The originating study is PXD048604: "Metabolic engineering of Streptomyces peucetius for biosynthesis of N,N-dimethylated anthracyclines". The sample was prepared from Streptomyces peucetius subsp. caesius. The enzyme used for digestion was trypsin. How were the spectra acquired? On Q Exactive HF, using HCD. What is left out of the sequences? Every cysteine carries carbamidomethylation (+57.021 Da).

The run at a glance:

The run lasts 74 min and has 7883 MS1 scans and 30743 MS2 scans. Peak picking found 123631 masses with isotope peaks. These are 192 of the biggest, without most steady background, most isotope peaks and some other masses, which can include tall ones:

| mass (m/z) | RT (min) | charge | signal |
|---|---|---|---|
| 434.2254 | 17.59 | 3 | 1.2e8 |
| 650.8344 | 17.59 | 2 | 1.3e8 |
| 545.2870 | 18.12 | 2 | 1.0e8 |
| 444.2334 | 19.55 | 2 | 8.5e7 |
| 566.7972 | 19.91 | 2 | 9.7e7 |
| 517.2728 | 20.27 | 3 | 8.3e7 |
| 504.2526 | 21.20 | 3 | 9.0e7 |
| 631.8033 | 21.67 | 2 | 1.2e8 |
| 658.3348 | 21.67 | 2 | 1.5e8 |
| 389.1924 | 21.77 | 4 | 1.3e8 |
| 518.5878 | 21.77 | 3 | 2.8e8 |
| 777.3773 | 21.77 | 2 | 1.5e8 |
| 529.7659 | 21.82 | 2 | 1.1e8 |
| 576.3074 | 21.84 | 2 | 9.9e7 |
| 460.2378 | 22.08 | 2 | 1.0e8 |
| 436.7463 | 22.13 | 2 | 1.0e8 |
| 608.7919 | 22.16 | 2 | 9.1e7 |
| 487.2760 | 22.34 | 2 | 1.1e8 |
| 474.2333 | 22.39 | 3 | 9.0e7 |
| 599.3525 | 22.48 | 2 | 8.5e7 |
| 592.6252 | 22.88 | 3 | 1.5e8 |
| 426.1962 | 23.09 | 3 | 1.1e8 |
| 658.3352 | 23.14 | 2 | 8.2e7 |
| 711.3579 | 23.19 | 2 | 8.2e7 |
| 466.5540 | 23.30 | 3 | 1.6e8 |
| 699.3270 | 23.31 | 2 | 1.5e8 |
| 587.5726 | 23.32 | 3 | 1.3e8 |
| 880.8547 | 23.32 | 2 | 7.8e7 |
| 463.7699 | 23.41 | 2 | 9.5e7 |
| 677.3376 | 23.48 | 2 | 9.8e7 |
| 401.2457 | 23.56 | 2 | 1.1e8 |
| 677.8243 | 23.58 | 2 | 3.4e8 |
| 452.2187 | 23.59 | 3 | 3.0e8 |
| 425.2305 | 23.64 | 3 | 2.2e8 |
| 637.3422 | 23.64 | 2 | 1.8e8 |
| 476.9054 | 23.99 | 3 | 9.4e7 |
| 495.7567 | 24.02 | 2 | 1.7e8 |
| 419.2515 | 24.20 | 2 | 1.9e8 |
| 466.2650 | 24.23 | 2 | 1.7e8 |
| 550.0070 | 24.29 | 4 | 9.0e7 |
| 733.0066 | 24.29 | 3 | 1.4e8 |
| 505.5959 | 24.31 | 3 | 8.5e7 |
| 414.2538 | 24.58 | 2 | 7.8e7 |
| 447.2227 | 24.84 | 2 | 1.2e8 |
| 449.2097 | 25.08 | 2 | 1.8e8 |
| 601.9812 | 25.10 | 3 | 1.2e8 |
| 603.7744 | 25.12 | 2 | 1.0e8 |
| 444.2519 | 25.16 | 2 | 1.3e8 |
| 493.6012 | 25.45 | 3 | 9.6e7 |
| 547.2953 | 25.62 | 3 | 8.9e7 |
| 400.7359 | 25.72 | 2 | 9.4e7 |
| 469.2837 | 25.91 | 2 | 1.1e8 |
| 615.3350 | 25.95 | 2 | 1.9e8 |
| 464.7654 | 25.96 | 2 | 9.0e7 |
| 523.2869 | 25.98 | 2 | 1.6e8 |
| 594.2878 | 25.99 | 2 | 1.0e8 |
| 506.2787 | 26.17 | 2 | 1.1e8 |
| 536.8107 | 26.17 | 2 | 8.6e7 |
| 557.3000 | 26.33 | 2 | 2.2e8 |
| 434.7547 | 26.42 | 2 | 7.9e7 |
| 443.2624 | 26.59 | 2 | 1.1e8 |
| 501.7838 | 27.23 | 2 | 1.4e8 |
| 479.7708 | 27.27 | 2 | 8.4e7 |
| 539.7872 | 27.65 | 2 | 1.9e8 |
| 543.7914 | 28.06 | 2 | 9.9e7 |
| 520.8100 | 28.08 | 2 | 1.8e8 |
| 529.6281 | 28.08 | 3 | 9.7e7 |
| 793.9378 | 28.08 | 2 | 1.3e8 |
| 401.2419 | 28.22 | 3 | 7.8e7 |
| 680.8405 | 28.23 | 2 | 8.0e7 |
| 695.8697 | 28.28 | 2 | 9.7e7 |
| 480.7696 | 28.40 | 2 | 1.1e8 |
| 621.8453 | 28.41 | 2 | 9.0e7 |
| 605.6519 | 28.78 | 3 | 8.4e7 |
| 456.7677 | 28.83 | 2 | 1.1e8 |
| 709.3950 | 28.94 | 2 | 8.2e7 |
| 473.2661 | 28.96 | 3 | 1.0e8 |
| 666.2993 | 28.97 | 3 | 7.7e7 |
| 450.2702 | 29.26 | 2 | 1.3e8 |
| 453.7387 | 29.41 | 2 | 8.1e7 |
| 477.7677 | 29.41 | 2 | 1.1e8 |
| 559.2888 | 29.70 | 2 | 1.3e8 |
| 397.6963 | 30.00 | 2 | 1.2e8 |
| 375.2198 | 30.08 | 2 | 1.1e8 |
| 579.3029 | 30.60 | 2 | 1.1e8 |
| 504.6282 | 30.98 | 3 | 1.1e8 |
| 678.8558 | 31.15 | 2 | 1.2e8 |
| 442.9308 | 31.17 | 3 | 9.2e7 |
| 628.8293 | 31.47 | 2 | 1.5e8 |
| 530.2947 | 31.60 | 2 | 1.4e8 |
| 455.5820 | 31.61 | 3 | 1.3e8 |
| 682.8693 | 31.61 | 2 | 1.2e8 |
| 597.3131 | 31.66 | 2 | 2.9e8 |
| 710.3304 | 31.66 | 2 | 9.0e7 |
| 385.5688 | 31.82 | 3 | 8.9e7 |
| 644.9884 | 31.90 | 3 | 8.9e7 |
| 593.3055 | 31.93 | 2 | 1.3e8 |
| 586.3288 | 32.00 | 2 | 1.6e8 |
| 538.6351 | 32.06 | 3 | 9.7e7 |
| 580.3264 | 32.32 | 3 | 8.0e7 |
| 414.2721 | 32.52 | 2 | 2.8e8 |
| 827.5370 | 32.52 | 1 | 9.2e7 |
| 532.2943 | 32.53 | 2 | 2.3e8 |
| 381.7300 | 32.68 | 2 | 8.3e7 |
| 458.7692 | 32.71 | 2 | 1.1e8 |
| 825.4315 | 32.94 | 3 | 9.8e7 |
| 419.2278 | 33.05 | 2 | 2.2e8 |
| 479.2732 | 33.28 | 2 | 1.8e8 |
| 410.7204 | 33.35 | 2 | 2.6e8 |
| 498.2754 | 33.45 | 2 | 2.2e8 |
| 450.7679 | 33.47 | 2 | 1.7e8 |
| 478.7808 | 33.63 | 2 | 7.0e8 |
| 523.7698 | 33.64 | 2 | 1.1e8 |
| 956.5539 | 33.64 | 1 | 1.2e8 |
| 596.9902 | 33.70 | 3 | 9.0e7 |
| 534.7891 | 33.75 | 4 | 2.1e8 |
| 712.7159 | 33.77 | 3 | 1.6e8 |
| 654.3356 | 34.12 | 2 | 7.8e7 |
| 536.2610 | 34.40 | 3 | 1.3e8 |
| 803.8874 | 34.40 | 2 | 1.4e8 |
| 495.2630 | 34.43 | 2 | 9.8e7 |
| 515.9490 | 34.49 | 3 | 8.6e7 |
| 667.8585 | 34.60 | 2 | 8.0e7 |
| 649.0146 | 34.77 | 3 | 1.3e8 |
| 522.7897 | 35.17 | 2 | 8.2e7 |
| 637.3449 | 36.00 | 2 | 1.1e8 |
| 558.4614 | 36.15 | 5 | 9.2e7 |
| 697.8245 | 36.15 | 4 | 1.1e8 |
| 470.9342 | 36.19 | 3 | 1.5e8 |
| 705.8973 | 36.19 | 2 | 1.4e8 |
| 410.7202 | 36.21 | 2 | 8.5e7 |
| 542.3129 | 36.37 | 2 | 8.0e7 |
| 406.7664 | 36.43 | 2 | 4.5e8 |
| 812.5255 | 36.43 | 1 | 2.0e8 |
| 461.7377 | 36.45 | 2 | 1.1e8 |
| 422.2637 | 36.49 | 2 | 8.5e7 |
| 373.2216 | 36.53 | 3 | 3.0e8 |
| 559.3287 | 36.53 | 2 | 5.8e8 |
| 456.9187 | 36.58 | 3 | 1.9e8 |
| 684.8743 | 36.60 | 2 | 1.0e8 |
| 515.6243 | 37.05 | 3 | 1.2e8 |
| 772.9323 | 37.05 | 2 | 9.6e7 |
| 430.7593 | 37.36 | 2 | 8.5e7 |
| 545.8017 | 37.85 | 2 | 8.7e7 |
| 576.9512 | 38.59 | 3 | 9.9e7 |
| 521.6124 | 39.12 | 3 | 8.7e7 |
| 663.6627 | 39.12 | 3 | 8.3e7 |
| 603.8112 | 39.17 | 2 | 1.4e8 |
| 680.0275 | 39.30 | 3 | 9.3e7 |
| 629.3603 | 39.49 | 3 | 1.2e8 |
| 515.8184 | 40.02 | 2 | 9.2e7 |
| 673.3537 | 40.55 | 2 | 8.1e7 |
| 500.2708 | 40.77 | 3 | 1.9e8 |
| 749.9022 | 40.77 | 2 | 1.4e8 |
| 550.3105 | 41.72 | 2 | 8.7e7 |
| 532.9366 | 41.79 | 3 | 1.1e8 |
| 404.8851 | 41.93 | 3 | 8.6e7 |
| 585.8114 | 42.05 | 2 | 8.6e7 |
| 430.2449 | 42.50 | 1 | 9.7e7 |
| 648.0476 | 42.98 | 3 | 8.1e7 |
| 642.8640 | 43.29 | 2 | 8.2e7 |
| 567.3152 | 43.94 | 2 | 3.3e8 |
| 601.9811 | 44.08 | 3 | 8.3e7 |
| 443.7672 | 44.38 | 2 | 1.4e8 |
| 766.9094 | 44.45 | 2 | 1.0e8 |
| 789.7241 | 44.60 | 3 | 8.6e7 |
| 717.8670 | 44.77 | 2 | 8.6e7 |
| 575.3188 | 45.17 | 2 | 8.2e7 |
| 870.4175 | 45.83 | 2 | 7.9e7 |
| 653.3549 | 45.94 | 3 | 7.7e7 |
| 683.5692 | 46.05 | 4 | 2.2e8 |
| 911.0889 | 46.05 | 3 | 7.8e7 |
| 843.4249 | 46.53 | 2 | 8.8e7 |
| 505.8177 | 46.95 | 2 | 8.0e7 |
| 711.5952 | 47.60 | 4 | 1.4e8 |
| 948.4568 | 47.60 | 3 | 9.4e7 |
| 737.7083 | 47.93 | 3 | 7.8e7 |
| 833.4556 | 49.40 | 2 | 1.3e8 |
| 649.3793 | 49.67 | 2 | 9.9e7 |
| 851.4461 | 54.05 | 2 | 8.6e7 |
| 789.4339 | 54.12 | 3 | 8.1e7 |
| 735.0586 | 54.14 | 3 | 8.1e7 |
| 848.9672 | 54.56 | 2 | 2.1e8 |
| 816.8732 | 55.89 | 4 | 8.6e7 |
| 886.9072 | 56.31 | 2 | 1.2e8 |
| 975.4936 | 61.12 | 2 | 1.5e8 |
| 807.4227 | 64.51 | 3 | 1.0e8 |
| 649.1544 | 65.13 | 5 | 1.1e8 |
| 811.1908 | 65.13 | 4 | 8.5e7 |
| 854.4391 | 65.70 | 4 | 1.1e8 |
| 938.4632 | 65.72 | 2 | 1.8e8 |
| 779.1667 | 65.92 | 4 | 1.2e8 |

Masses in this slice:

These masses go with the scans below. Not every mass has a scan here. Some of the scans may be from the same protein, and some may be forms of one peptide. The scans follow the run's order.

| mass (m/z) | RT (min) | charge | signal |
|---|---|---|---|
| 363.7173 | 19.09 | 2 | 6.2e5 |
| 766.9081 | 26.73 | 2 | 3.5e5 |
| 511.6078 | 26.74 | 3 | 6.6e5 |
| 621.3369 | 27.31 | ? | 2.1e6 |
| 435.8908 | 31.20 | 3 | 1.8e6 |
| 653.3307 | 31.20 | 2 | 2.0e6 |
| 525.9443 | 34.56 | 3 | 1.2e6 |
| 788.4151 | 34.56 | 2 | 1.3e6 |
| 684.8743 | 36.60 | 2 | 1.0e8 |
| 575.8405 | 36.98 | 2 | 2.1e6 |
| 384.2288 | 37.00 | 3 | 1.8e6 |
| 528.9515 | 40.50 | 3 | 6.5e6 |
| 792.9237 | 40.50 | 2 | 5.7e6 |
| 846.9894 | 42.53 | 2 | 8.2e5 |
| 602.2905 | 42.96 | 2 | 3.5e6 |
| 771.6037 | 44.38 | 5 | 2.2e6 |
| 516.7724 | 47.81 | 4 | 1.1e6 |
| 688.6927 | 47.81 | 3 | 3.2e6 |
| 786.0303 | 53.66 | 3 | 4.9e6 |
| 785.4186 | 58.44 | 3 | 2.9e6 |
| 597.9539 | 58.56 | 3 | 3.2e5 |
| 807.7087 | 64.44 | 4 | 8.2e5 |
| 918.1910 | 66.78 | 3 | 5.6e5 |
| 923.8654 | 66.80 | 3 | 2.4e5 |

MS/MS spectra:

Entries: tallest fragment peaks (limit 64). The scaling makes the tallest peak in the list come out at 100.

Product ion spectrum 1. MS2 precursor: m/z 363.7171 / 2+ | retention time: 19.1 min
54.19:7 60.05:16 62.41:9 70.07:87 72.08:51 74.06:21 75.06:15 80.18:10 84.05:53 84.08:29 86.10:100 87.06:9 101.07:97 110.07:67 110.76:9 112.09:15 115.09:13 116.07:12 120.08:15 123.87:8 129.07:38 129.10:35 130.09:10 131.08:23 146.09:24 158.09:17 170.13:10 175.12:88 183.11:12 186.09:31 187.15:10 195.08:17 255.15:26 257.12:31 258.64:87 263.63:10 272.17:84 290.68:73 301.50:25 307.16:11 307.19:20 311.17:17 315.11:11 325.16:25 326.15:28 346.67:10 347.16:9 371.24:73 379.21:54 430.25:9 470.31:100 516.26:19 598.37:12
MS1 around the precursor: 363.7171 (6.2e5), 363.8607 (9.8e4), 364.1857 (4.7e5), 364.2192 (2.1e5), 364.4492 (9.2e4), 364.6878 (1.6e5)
Annotation: y1 +R (175.12), y2 +P (272.17), y3 +V (371.24), y4 +V (470.31), y5 +Q (598.37), b2 +AG (129.07), b3 +Q (257.12), y1-NH3 (158.09), y2-NH3 (255.15), a2 (101.07), internal-GQ (186.09), immonium P (70.07), immonium V (72.08), immonium Q-NH3 (84.05), immonium R-NH3 (112.09)
Hits:
  AGQVVPR (0.99)
Protein: ABC transporter substrate-binding protein (OGH68_12665, A0ABY6IHL3)

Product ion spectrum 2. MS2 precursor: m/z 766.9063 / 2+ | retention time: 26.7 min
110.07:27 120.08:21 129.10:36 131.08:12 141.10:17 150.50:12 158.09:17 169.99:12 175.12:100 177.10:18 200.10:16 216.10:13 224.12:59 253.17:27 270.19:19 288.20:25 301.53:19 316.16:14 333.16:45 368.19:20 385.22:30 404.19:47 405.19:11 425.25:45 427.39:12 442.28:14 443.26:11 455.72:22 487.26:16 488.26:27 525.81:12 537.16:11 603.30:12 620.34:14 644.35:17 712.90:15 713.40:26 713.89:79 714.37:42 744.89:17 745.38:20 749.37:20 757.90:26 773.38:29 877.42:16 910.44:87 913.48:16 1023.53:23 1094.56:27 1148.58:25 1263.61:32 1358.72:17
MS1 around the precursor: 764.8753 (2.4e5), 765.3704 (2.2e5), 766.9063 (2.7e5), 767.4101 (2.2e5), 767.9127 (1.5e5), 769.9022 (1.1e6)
Annotation: y1 +R (175.12), y6 (620.34), y7 +E (749.37), y9 +GA (877.42), y12 +LGT (1148.58), y13 +D (1263.61), b2 +LR (270.19), b3 +D (385.22), b7 (713.40), b9 +AE (913.48), y1-NH3 (158.09), y3-NH3 (316.16), y6-NH3 (603.30), b2-NH3 (253.17), b3-NH3 (368.19), p-H2O²⁺ (757.90), internal-GTG (216.10)
Hits:
  LRDLGTGAESTVSAR (0.99)
Protein: Aklavinone 12-hydroxylase (dnrF, A0A8B0HAA0)

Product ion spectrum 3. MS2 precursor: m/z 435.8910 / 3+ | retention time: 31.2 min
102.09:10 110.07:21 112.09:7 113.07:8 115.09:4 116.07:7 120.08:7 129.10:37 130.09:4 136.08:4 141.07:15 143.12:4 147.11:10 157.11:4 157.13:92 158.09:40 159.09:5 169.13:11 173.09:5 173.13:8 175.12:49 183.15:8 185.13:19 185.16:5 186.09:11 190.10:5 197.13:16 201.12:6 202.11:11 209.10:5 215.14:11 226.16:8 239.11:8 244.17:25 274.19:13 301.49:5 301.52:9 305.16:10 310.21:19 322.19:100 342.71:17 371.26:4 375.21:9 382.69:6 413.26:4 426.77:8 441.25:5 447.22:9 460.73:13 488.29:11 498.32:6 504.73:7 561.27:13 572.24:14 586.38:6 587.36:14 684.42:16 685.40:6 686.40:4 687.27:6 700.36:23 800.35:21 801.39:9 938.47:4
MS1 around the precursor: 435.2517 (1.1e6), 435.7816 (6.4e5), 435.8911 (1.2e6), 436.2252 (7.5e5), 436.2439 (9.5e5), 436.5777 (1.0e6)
Annotation: y1 +R (175.12), y2 +F (322.19), y7²⁺ (382.69), y8²⁺ +E (447.22), y9²⁺ +D (504.73), y10²⁺ +L (561.27), b2 +AI (185.13), y1-H2O (157.11), y1-NH3 (158.09), y2-NH3 (305.16), a2 (157.13), immonium R-NH3 (112.09), immonium F (120.08)
Hits:
  AILDEGRGGDFR (0.99)

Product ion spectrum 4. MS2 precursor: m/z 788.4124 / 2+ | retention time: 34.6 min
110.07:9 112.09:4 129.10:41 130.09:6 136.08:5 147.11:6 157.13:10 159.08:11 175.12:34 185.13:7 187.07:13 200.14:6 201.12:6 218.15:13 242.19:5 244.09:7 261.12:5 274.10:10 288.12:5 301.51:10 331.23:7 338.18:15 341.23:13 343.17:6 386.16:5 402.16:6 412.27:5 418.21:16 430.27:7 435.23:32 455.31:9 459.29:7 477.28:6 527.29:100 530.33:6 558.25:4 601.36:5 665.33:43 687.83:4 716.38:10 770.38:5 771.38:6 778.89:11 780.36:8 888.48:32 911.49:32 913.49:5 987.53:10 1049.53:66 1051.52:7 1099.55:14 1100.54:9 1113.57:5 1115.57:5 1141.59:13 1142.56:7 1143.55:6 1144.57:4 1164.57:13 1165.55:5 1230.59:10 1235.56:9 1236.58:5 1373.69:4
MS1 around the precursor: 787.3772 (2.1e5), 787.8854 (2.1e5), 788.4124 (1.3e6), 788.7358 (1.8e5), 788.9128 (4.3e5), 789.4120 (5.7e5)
Annotation: y1 +K (147.11), y2 +A (218.15), y4 +MK (477.28), y10 (1049.53), b5 (527.29), b9 (913.49), b11 +AD (1099.55), b12 +M (1230.59), y1-H2O (129.10), y1-NH3 (130.09), y2-H2O (200.14), y2-NH3 (201.12), internal-GAD (244.09), internal-AES (288.12), immonium R-NH3 (112.09)
Hits:
  RADLAESLGADMKAK (0.90)
Protein: ABC transporter substrate-binding protein (OGH68_12665, A0ABY6IHL3)

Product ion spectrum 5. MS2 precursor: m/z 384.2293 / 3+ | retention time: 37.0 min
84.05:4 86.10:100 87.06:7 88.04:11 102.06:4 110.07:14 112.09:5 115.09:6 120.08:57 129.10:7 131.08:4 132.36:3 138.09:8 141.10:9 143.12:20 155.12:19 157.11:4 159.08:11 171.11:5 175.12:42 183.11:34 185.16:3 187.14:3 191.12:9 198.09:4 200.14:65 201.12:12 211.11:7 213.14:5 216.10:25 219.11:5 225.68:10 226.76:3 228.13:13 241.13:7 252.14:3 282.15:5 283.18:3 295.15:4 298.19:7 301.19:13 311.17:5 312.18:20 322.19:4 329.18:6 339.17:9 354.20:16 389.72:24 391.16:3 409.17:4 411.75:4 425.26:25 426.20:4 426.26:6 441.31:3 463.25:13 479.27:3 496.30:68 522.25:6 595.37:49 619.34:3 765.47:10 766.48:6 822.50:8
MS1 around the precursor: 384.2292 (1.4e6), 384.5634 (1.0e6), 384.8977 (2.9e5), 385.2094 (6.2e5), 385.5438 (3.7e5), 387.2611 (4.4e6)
Annotation: y1 +R (175.12), y2 +H (312.18), y3 +L (425.26), y3²⁺ (213.14), y4 +A (496.30), y5 +V (595.37), y5²⁺ (298.19), y7 +GI (765.47), y8 +G (822.50), y8²⁺ (411.75), b2 +NL (228.13), b3 +T (329.18), y1-H2O (157.11), y2-NH3 (295.15), y4-NH3 (479.27), b2-NH3 (211.11), b3-H2O (311.17), b5-NH3 (426.20), a1 (87.06), a2 (200.14), a3 (301.19), internal-TG-CO (131.08), internal-GI-CO (143.12), internal-TG (159.08), internal-GI (171.11), internal-TGG-H2O (198.09), internal-TGG (216.10), internal-ALH (322.19), immonium L/I (86.10), immonium H (110.07), immonium R-NH3 (112.09)
Hits:
  NLTGGIVALHR (0.99)
Protein: Demethylmenaquinone methyltransferase (menG, A0ABY6I9N3)

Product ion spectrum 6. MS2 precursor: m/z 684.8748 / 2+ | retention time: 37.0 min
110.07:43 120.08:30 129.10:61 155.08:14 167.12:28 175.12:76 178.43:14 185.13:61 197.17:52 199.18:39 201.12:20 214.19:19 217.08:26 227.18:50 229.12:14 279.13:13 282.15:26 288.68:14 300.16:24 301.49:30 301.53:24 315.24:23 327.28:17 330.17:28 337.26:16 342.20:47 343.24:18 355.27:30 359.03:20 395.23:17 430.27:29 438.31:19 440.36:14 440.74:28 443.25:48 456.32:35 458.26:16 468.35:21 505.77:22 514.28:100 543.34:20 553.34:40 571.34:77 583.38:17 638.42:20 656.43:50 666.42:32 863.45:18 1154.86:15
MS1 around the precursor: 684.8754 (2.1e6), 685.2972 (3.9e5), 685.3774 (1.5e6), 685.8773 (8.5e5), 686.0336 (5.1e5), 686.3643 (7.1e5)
Annotation: -
Hits: unknown

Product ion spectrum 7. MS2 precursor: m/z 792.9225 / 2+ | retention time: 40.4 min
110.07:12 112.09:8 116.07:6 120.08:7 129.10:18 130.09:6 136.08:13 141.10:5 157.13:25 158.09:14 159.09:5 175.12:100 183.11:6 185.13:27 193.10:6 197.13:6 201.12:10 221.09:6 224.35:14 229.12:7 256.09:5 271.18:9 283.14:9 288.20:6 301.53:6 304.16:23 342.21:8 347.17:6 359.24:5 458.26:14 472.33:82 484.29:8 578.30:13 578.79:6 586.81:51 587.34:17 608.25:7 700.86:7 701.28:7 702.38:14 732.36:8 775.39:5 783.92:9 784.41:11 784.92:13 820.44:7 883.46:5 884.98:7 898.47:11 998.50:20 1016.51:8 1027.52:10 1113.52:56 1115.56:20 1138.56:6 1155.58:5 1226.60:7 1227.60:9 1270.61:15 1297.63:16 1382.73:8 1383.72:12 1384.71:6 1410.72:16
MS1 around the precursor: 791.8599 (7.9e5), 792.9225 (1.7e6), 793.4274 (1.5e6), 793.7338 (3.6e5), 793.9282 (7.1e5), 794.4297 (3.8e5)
Annotation: y1 +R (175.12), y2 +L (288.20), y3 +A (359.24), y4 +L (472.33), y6 +DD (702.38), y8²⁺ +GR (458.26), y10²⁺ +QE (586.81), y12²⁺ +LD (700.86), b2 +AL (185.13), b8 (883.46), b9 +D (998.50), b10 +D (1113.52), b11 +L (1226.60), b12 +A (1297.63), b13 +L (1410.72), y1-NH3 (158.09), y2-NH3 (271.18), y3-NH3 (342.21), y8-NH3 (898.47), y9-NH3 (1027.52), y10-NH3 (1155.58), y10-NH3²⁺ (578.30), y11-NH3 (1270.61), a2 (157.13), a13 (1382.73), p-H2O²⁺ (783.92), p-NH3²⁺ (784.41), internal-LD-CO (201.12), internal-LD (229.12), immonium R-NH3 (112.09), p-NH3²⁺ M+1 (784.92), b11 M+1 (1227.60), a13 M+1 (1383.72)
Hits:
  ALLDQEGRDDLALR (0.99)
Protein: Iron-sulfur cluster assembly accessory protein (OGH68_09495, A0ABY6I3Z3)

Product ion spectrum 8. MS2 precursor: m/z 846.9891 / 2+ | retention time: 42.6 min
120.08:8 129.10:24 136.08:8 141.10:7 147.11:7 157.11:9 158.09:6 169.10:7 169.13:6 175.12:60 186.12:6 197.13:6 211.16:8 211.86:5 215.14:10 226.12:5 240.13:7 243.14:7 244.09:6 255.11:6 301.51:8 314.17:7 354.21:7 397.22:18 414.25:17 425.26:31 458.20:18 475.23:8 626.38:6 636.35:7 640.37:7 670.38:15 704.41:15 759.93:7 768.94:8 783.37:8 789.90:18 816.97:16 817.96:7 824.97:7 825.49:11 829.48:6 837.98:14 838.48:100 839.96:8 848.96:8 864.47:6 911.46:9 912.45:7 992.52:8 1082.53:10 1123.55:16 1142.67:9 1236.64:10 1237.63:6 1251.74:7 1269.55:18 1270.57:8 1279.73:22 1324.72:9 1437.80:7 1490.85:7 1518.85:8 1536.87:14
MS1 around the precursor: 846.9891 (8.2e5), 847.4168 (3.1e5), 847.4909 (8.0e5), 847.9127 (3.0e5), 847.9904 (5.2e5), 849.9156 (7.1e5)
Annotation: -
Hits: no confident match

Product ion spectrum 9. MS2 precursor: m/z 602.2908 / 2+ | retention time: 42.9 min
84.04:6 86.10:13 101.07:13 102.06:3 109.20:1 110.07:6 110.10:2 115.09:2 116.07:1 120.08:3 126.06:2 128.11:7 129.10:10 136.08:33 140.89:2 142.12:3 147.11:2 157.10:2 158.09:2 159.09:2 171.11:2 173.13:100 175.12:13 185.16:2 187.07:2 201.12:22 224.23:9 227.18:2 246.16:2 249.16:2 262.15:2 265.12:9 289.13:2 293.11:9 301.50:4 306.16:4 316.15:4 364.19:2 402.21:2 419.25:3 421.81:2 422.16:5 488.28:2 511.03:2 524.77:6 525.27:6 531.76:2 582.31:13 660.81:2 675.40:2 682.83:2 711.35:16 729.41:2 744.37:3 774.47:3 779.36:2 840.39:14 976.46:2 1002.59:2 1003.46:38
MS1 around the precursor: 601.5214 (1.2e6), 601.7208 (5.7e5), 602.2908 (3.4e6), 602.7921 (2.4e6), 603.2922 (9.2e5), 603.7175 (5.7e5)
Annotation: y1 +R (175.12), y2 +M (306.16), y3 +L (419.25), y4 +Y (582.31), y5 +E (711.35), y6 +E (840.39), y7 +Y (1003.46), b2 +TV (201.12), y1-NH3 (158.09), y2-NH3 (289.13), y3-NH3 (402.21), a2 (173.13), internal-YE-CO (265.12), internal-YE (293.11), internal-YEE (422.16), immonium E-H2O (84.04), immonium L/I (86.10), immonium E (102.06), immonium Y (136.08)
Hits:
  TVYEEYLMR (0.99)
Protein: Demethylmenaquinone methyltransferase (menG, A0ABY6I9N3)

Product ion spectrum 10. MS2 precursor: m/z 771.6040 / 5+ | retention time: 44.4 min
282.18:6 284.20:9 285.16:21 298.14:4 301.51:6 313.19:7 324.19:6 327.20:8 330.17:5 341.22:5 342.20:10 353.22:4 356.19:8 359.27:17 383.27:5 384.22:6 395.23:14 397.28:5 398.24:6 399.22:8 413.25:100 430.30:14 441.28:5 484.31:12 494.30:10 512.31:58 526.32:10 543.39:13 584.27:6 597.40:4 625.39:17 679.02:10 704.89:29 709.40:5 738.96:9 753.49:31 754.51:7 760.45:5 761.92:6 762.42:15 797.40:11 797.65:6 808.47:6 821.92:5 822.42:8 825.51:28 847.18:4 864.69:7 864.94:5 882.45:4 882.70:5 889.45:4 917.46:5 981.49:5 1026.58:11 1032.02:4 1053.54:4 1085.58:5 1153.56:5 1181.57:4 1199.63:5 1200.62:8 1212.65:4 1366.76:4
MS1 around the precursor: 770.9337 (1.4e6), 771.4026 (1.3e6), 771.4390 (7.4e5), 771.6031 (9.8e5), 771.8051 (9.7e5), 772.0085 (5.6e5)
Annotation: y7 (825.51), y7²⁺ (413.25), y13²⁺ (704.89), y37³⁺ (1199.63), b4 (327.20), b5 +A (398.24), y7-NH3 (808.47), internal-AVN (285.16), internal-AAAV (313.19), internal-QVL (341.22), internal-PSAVND (584.27)
Hits:
  IAAAAAVVPLRDGAVATGDATGAGHDDPSAVNDPGQVLRR via the M+2 peak (0.60)

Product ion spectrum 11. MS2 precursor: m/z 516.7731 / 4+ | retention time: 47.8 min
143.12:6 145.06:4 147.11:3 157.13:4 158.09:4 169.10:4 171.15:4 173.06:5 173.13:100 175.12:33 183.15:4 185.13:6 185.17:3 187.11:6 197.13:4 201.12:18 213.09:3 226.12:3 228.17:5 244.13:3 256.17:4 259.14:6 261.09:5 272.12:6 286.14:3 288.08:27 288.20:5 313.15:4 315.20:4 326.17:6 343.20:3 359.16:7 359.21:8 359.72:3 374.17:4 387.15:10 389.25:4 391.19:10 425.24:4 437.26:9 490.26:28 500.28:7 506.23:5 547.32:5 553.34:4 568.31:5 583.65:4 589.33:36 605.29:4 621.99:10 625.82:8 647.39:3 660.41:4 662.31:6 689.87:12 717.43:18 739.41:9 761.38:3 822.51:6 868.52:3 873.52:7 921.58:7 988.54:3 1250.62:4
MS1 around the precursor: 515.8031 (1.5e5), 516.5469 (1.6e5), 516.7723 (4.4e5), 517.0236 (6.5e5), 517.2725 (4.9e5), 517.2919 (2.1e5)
Annotation: y1 +R (175.12), y3 +TD (391.19), y4 +V (490.26), y5 +V (589.33), y6 +K (717.43), y8 +GV (873.52), y8²⁺ (437.26), y9 +D (988.54), y10²⁺ +F (568.31), y11²⁺ +D (625.82), y12²⁺ +K (689.87), y13²⁺ +V (739.41), y16³⁺ +GDV (583.65), y17³⁺ +D (621.99), b2 +SL (201.12), y1-NH3 (158.09), y3-NH3 (374.17), a2 (173.13), internal-DG-CO (145.06), internal-DG (173.06), internal-VK (228.17), internal-KD (244.13), internal-GDV (272.12), internal-LDG (286.14), internal-DGD (288.08), internal-VKD (343.20), internal-DGDV (387.15), internal-KDFD (506.23)
Hits:
  SLDGDVVKDFDGVKVVTDR (0.99)
Protein: Iron-sulfur cluster assembly accessory protein (OGH68_09495, A0ABY6I3Z3)

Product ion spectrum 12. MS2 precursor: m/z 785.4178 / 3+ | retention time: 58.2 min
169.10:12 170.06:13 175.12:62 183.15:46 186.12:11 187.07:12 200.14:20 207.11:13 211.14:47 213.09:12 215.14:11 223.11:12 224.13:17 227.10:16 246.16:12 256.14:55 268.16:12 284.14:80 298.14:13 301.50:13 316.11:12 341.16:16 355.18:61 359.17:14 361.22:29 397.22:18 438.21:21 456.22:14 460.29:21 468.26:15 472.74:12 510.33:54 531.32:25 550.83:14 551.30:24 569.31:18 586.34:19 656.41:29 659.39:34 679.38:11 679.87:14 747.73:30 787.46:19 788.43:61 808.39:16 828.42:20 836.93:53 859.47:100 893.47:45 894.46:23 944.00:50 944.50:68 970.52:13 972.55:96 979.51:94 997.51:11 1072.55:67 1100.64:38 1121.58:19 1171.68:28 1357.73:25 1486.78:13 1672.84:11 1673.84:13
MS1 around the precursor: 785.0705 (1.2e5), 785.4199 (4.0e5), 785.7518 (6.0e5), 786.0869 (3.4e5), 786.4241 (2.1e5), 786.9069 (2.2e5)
Annotation: y1 +R (175.12), y3 +SV (361.22), y4 +V (460.29), y5 +A (531.32), y6 +Q (659.39), y7 +E (788.43), y8 +A (859.47), y9 +L (972.55), y10 +K (1100.64), y10²⁺ (550.83), y11 +A (1171.68), y11²⁺ (586.34), y13 +GE (1357.73), y13²⁺ (679.38), y14 +E (1486.78), y16 +GE (1672.84), y16²⁺ (836.93), y17²⁺ +L (893.47), y18²⁺ +T (944.00), y19²⁺ +A (979.51), y20²⁺ +W (1072.55), y21³⁺ +P (747.73), b2 +IP (211.14), b3 +W (397.22), b4 +A (468.26), b5 +T (569.31), b9 (997.51), y16-NH3²⁺ (828.42), y19-H2O²⁺ (970.52), b5-H2O (551.30), a2 (183.15), internal-GE (187.07), internal-AK (200.14), internal-TL (215.14), internal-PW-CO (256.14), internal-PW (284.14), internal-GEE (316.11), internal-WAT-H2O (341.16), internal-PWA (355.18), internal-WAT (359.17), internal-PWAT (456.22), y18²⁺ M+1 (944.50), y16 M+1 (1673.84)
Hits:
  IPWATLGEEGEAKLAEQAVSVR (0.99)

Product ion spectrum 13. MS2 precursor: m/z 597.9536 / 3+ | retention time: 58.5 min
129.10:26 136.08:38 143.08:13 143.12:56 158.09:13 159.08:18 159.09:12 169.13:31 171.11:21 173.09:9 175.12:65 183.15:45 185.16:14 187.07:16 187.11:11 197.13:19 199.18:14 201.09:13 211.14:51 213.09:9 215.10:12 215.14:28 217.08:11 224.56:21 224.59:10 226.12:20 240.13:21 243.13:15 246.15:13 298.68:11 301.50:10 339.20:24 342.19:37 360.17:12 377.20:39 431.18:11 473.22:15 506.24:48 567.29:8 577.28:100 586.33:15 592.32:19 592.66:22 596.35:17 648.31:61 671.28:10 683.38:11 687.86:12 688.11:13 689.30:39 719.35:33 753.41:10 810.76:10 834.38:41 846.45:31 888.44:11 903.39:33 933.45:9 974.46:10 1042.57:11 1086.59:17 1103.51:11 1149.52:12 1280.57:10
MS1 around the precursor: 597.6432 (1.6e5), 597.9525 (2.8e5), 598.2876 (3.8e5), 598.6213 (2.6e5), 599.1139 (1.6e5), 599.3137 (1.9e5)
Annotation: y1 +R (175.12), y2 +A (246.15), y3 +M (377.20), y4 +E (506.24), y5 +A (577.28), y6 +A (648.31), y7 +A (719.35), y8 +D (834.38), y9 +V (933.45), y11 +TD (1149.52), y12 +M (1280.57), b2 +AV (171.11), y1-NH3 (158.09), y3-NH3 (360.17), a2 (143.12), internal-PLM (342.19), internal-TDVD (431.18), internal-PLMM (473.22), internal-PLMMTD (689.30)
Hits:
  AVPLMMTDVDAAAEMAR (0.99)

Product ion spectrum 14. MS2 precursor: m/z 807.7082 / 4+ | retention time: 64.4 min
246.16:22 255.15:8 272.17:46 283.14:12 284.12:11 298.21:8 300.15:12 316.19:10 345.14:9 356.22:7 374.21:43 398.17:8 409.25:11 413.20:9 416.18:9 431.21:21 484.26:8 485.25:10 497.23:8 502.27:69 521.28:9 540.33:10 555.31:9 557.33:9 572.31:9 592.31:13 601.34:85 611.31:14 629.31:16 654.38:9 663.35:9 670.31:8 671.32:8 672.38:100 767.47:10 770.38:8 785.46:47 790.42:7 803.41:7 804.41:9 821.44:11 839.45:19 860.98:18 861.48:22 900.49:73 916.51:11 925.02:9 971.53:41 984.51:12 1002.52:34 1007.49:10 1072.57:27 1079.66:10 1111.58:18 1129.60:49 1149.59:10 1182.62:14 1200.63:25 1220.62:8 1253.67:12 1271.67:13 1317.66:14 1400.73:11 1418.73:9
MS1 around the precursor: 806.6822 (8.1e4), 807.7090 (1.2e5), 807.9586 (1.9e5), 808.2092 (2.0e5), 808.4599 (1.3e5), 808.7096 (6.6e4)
Annotation: -
Hits: unidentified
Part of the spectrum fits: TLTDPTPLYFAAGTADLAVQQAR, charge 3, m/z 807.42; its peaks: y2 (246.16), b3 (316.19), y3 (374.21), b4 (431.21), y4 (502.27), y5 (601.34), b6 (629.31), y6 (672.38), y7 (785.46), b8 (839.45), y8 (900.49), y9 (971.53), b9 (1002.52), y10 (1072.57), y11 (1129.60), b10 (1149.59), y12 (1200.63), b11 (1220.62), y13 (1271.67), y14 (1418.73)

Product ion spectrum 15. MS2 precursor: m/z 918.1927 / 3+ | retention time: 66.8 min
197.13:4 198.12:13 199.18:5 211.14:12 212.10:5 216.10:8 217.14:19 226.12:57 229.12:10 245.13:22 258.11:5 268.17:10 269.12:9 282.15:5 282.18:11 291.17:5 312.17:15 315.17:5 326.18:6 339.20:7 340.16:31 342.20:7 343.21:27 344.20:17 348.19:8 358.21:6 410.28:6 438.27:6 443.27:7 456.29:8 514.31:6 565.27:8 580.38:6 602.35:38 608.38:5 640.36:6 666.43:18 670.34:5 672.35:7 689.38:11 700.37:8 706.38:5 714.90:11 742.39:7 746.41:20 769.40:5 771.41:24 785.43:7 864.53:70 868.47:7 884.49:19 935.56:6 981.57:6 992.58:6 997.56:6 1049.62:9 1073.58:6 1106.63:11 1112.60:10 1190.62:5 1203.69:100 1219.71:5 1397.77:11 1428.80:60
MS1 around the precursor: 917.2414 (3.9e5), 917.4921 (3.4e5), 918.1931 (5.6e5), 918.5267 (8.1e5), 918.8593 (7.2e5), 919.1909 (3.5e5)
Annotation: y3 +PAR (343.21), y4 +L (456.29), y6 +PL (666.43), y8 +PT (864.53), y9 +A (935.56), y10 +G (992.58), y11 +G (1049.62), y12 +G (1106.63), y13 +P (1203.69), y13²⁺ (602.35), y15 +PQ (1428.80), y15²⁺ (714.90), b2 +MI (245.13), b3 +V (344.20), b4 +V (443.27), b5 +A (514.31), b7 +GE (700.37), b8 +A (771.41), b9 +L (884.49), b10 +I (997.56), b11 +D (1112.60), y3-NH3 (326.18), y15-NH3²⁺ (706.38), a2 (217.14), internal-VP (197.13), internal-PQ-CO (198.12), internal-PL (211.14), internal-PGG (212.10), internal-PQ (226.12), internal-ID (229.12), internal-AGE (258.11), internal-PGGG (269.12), internal-LPA (282.18), internal-QPGG (340.16), internal-LID (342.20), internal-LVPQ (438.27)
Hits:
  MIVVAGEALIDLVPQPGGGAPTPLLPAR (0.99)

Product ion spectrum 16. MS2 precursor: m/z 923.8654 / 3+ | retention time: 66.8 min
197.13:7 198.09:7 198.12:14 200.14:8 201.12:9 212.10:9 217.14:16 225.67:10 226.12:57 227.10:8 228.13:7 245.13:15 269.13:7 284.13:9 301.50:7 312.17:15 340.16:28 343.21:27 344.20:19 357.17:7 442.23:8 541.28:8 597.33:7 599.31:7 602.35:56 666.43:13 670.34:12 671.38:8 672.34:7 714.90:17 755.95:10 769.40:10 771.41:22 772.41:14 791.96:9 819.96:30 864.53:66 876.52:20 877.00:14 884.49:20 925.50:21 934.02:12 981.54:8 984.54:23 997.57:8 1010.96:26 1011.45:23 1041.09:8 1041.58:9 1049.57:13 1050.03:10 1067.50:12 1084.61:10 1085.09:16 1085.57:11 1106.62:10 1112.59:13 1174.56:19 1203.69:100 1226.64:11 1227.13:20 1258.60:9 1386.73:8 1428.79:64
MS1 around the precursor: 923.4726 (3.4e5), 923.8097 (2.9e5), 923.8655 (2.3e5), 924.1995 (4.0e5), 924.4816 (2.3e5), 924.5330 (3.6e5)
Annotation: y3 +PAR (343.21), y6 +PLL (666.43), y8 +PT (864.53), y12 (1106.62), y13 +P (1203.69), y13²⁺ (602.35), b2 +MI (245.13), b3 +V (344.20), b8 (771.41), b9 +L (884.49), b10 +I (997.57), b11 +D (1112.59), y17-H2O²⁺ (819.96), y19-H2O²⁺ (934.02), a2 (217.14), internal-PGG (212.10), internal-GAP (226.12), internal-VAG (228.13), internal-PGGG (269.13), internal-QPGG (340.16), internal-VAGE (357.17)
Hits:
  MIVVAGEALIDLVP[Oxidation]QPGGGAPTPLLPAR via the M+1 peak (0.70)
  M[Oxidation]IVVAGEALIDLVPQPGGGAPTPLLPAR via the M+1 peak (0.10)

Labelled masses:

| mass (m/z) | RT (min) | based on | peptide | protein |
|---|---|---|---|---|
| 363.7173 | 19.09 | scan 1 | AGQVVPR | ABC transporter substrate-binding protein (A0ABY6IHL3) |
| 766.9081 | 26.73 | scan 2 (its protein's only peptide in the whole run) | LRDLGTGAESTVSAR | dnrF (rests on one peptide) |
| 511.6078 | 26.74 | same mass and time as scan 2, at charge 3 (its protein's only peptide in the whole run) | LRDLGTGAESTVSAR | dnrF (rests on one peptide) |
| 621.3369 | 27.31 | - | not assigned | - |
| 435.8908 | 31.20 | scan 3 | AILDEGRGGDFR | - |
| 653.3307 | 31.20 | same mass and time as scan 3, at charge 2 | AILDEGRGGDFR | - |
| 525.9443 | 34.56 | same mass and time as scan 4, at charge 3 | RADLAESLGADMKAK | ABC transporter substrate-binding protein (A0ABY6IHL3) |
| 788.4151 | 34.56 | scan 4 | RADLAESLGADMKAK | ABC transporter substrate-binding protein (A0ABY6IHL3) |
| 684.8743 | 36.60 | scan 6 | not assigned | - |
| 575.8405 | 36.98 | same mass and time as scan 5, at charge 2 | NLTGGIVALHR | menG |
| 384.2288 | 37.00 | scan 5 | NLTGGIVALHR | menG |
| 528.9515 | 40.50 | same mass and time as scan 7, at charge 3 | ALLDQEGRDDLALR | Iron-sulfur cluster assembly accessory protein (A0ABY6I3Z3) |
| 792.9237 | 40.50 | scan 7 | ALLDQEGRDDLALR | Iron-sulfur cluster assembly accessory protein (A0ABY6I3Z3) |
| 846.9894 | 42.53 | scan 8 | not assigned | - |
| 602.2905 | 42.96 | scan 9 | TVYEEYLMR | menG |
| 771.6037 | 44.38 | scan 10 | IAAAAAVVPLRDGAVATGDATGAGHDDPSAVNDPGQVLRR via the M+2 peak (uncertain) | - |
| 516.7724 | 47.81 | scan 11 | SLDGDVVKDFDGVKVVTDR | Iron-sulfur cluster assembly accessory protein (A0ABY6I3Z3) |
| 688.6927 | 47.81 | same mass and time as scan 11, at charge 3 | SLDGDVVKDFDGVKVVTDR | Iron-sulfur cluster assembly accessory protein (A0ABY6I3Z3) |
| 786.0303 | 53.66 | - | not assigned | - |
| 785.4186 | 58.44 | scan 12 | IPWATLGEEGEAKLAEQAVSVR | - |
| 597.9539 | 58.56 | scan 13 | AVPLMMTDVDAAAEMAR | - |
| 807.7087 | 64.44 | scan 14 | not assigned | - |
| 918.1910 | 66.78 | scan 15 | MIVVAGEALIDLVPQPGGGAPTPLLPAR | - |
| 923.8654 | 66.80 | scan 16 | MIVVAGEALIDLVP[Oxidation]QPGGGAPTPLLPAR via the M+1 peak (uncertain) | - |

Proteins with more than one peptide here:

- Scans 1 and 4: 2 peptides of ABC transporter substrate-binding protein (OGH68_12665, A0ABY6IHL3). These scans cover residues 181-195 and 309-315 of its 344 residues.
- Scans 5 and 9: 2 peptides of Demethylmenaquinone methyltransferase (menG, A0ABY6I9N3). These scans cover residues 160-168 and 216-226 of its 231 residues.
- Scans 7 and 11: 2 peptides of Iron-sulfur cluster assembly accessory protein (OGH68_09495, A0ABY6I3Z3). These scans cover residues 26-39 and 60-78 of its 118 residues.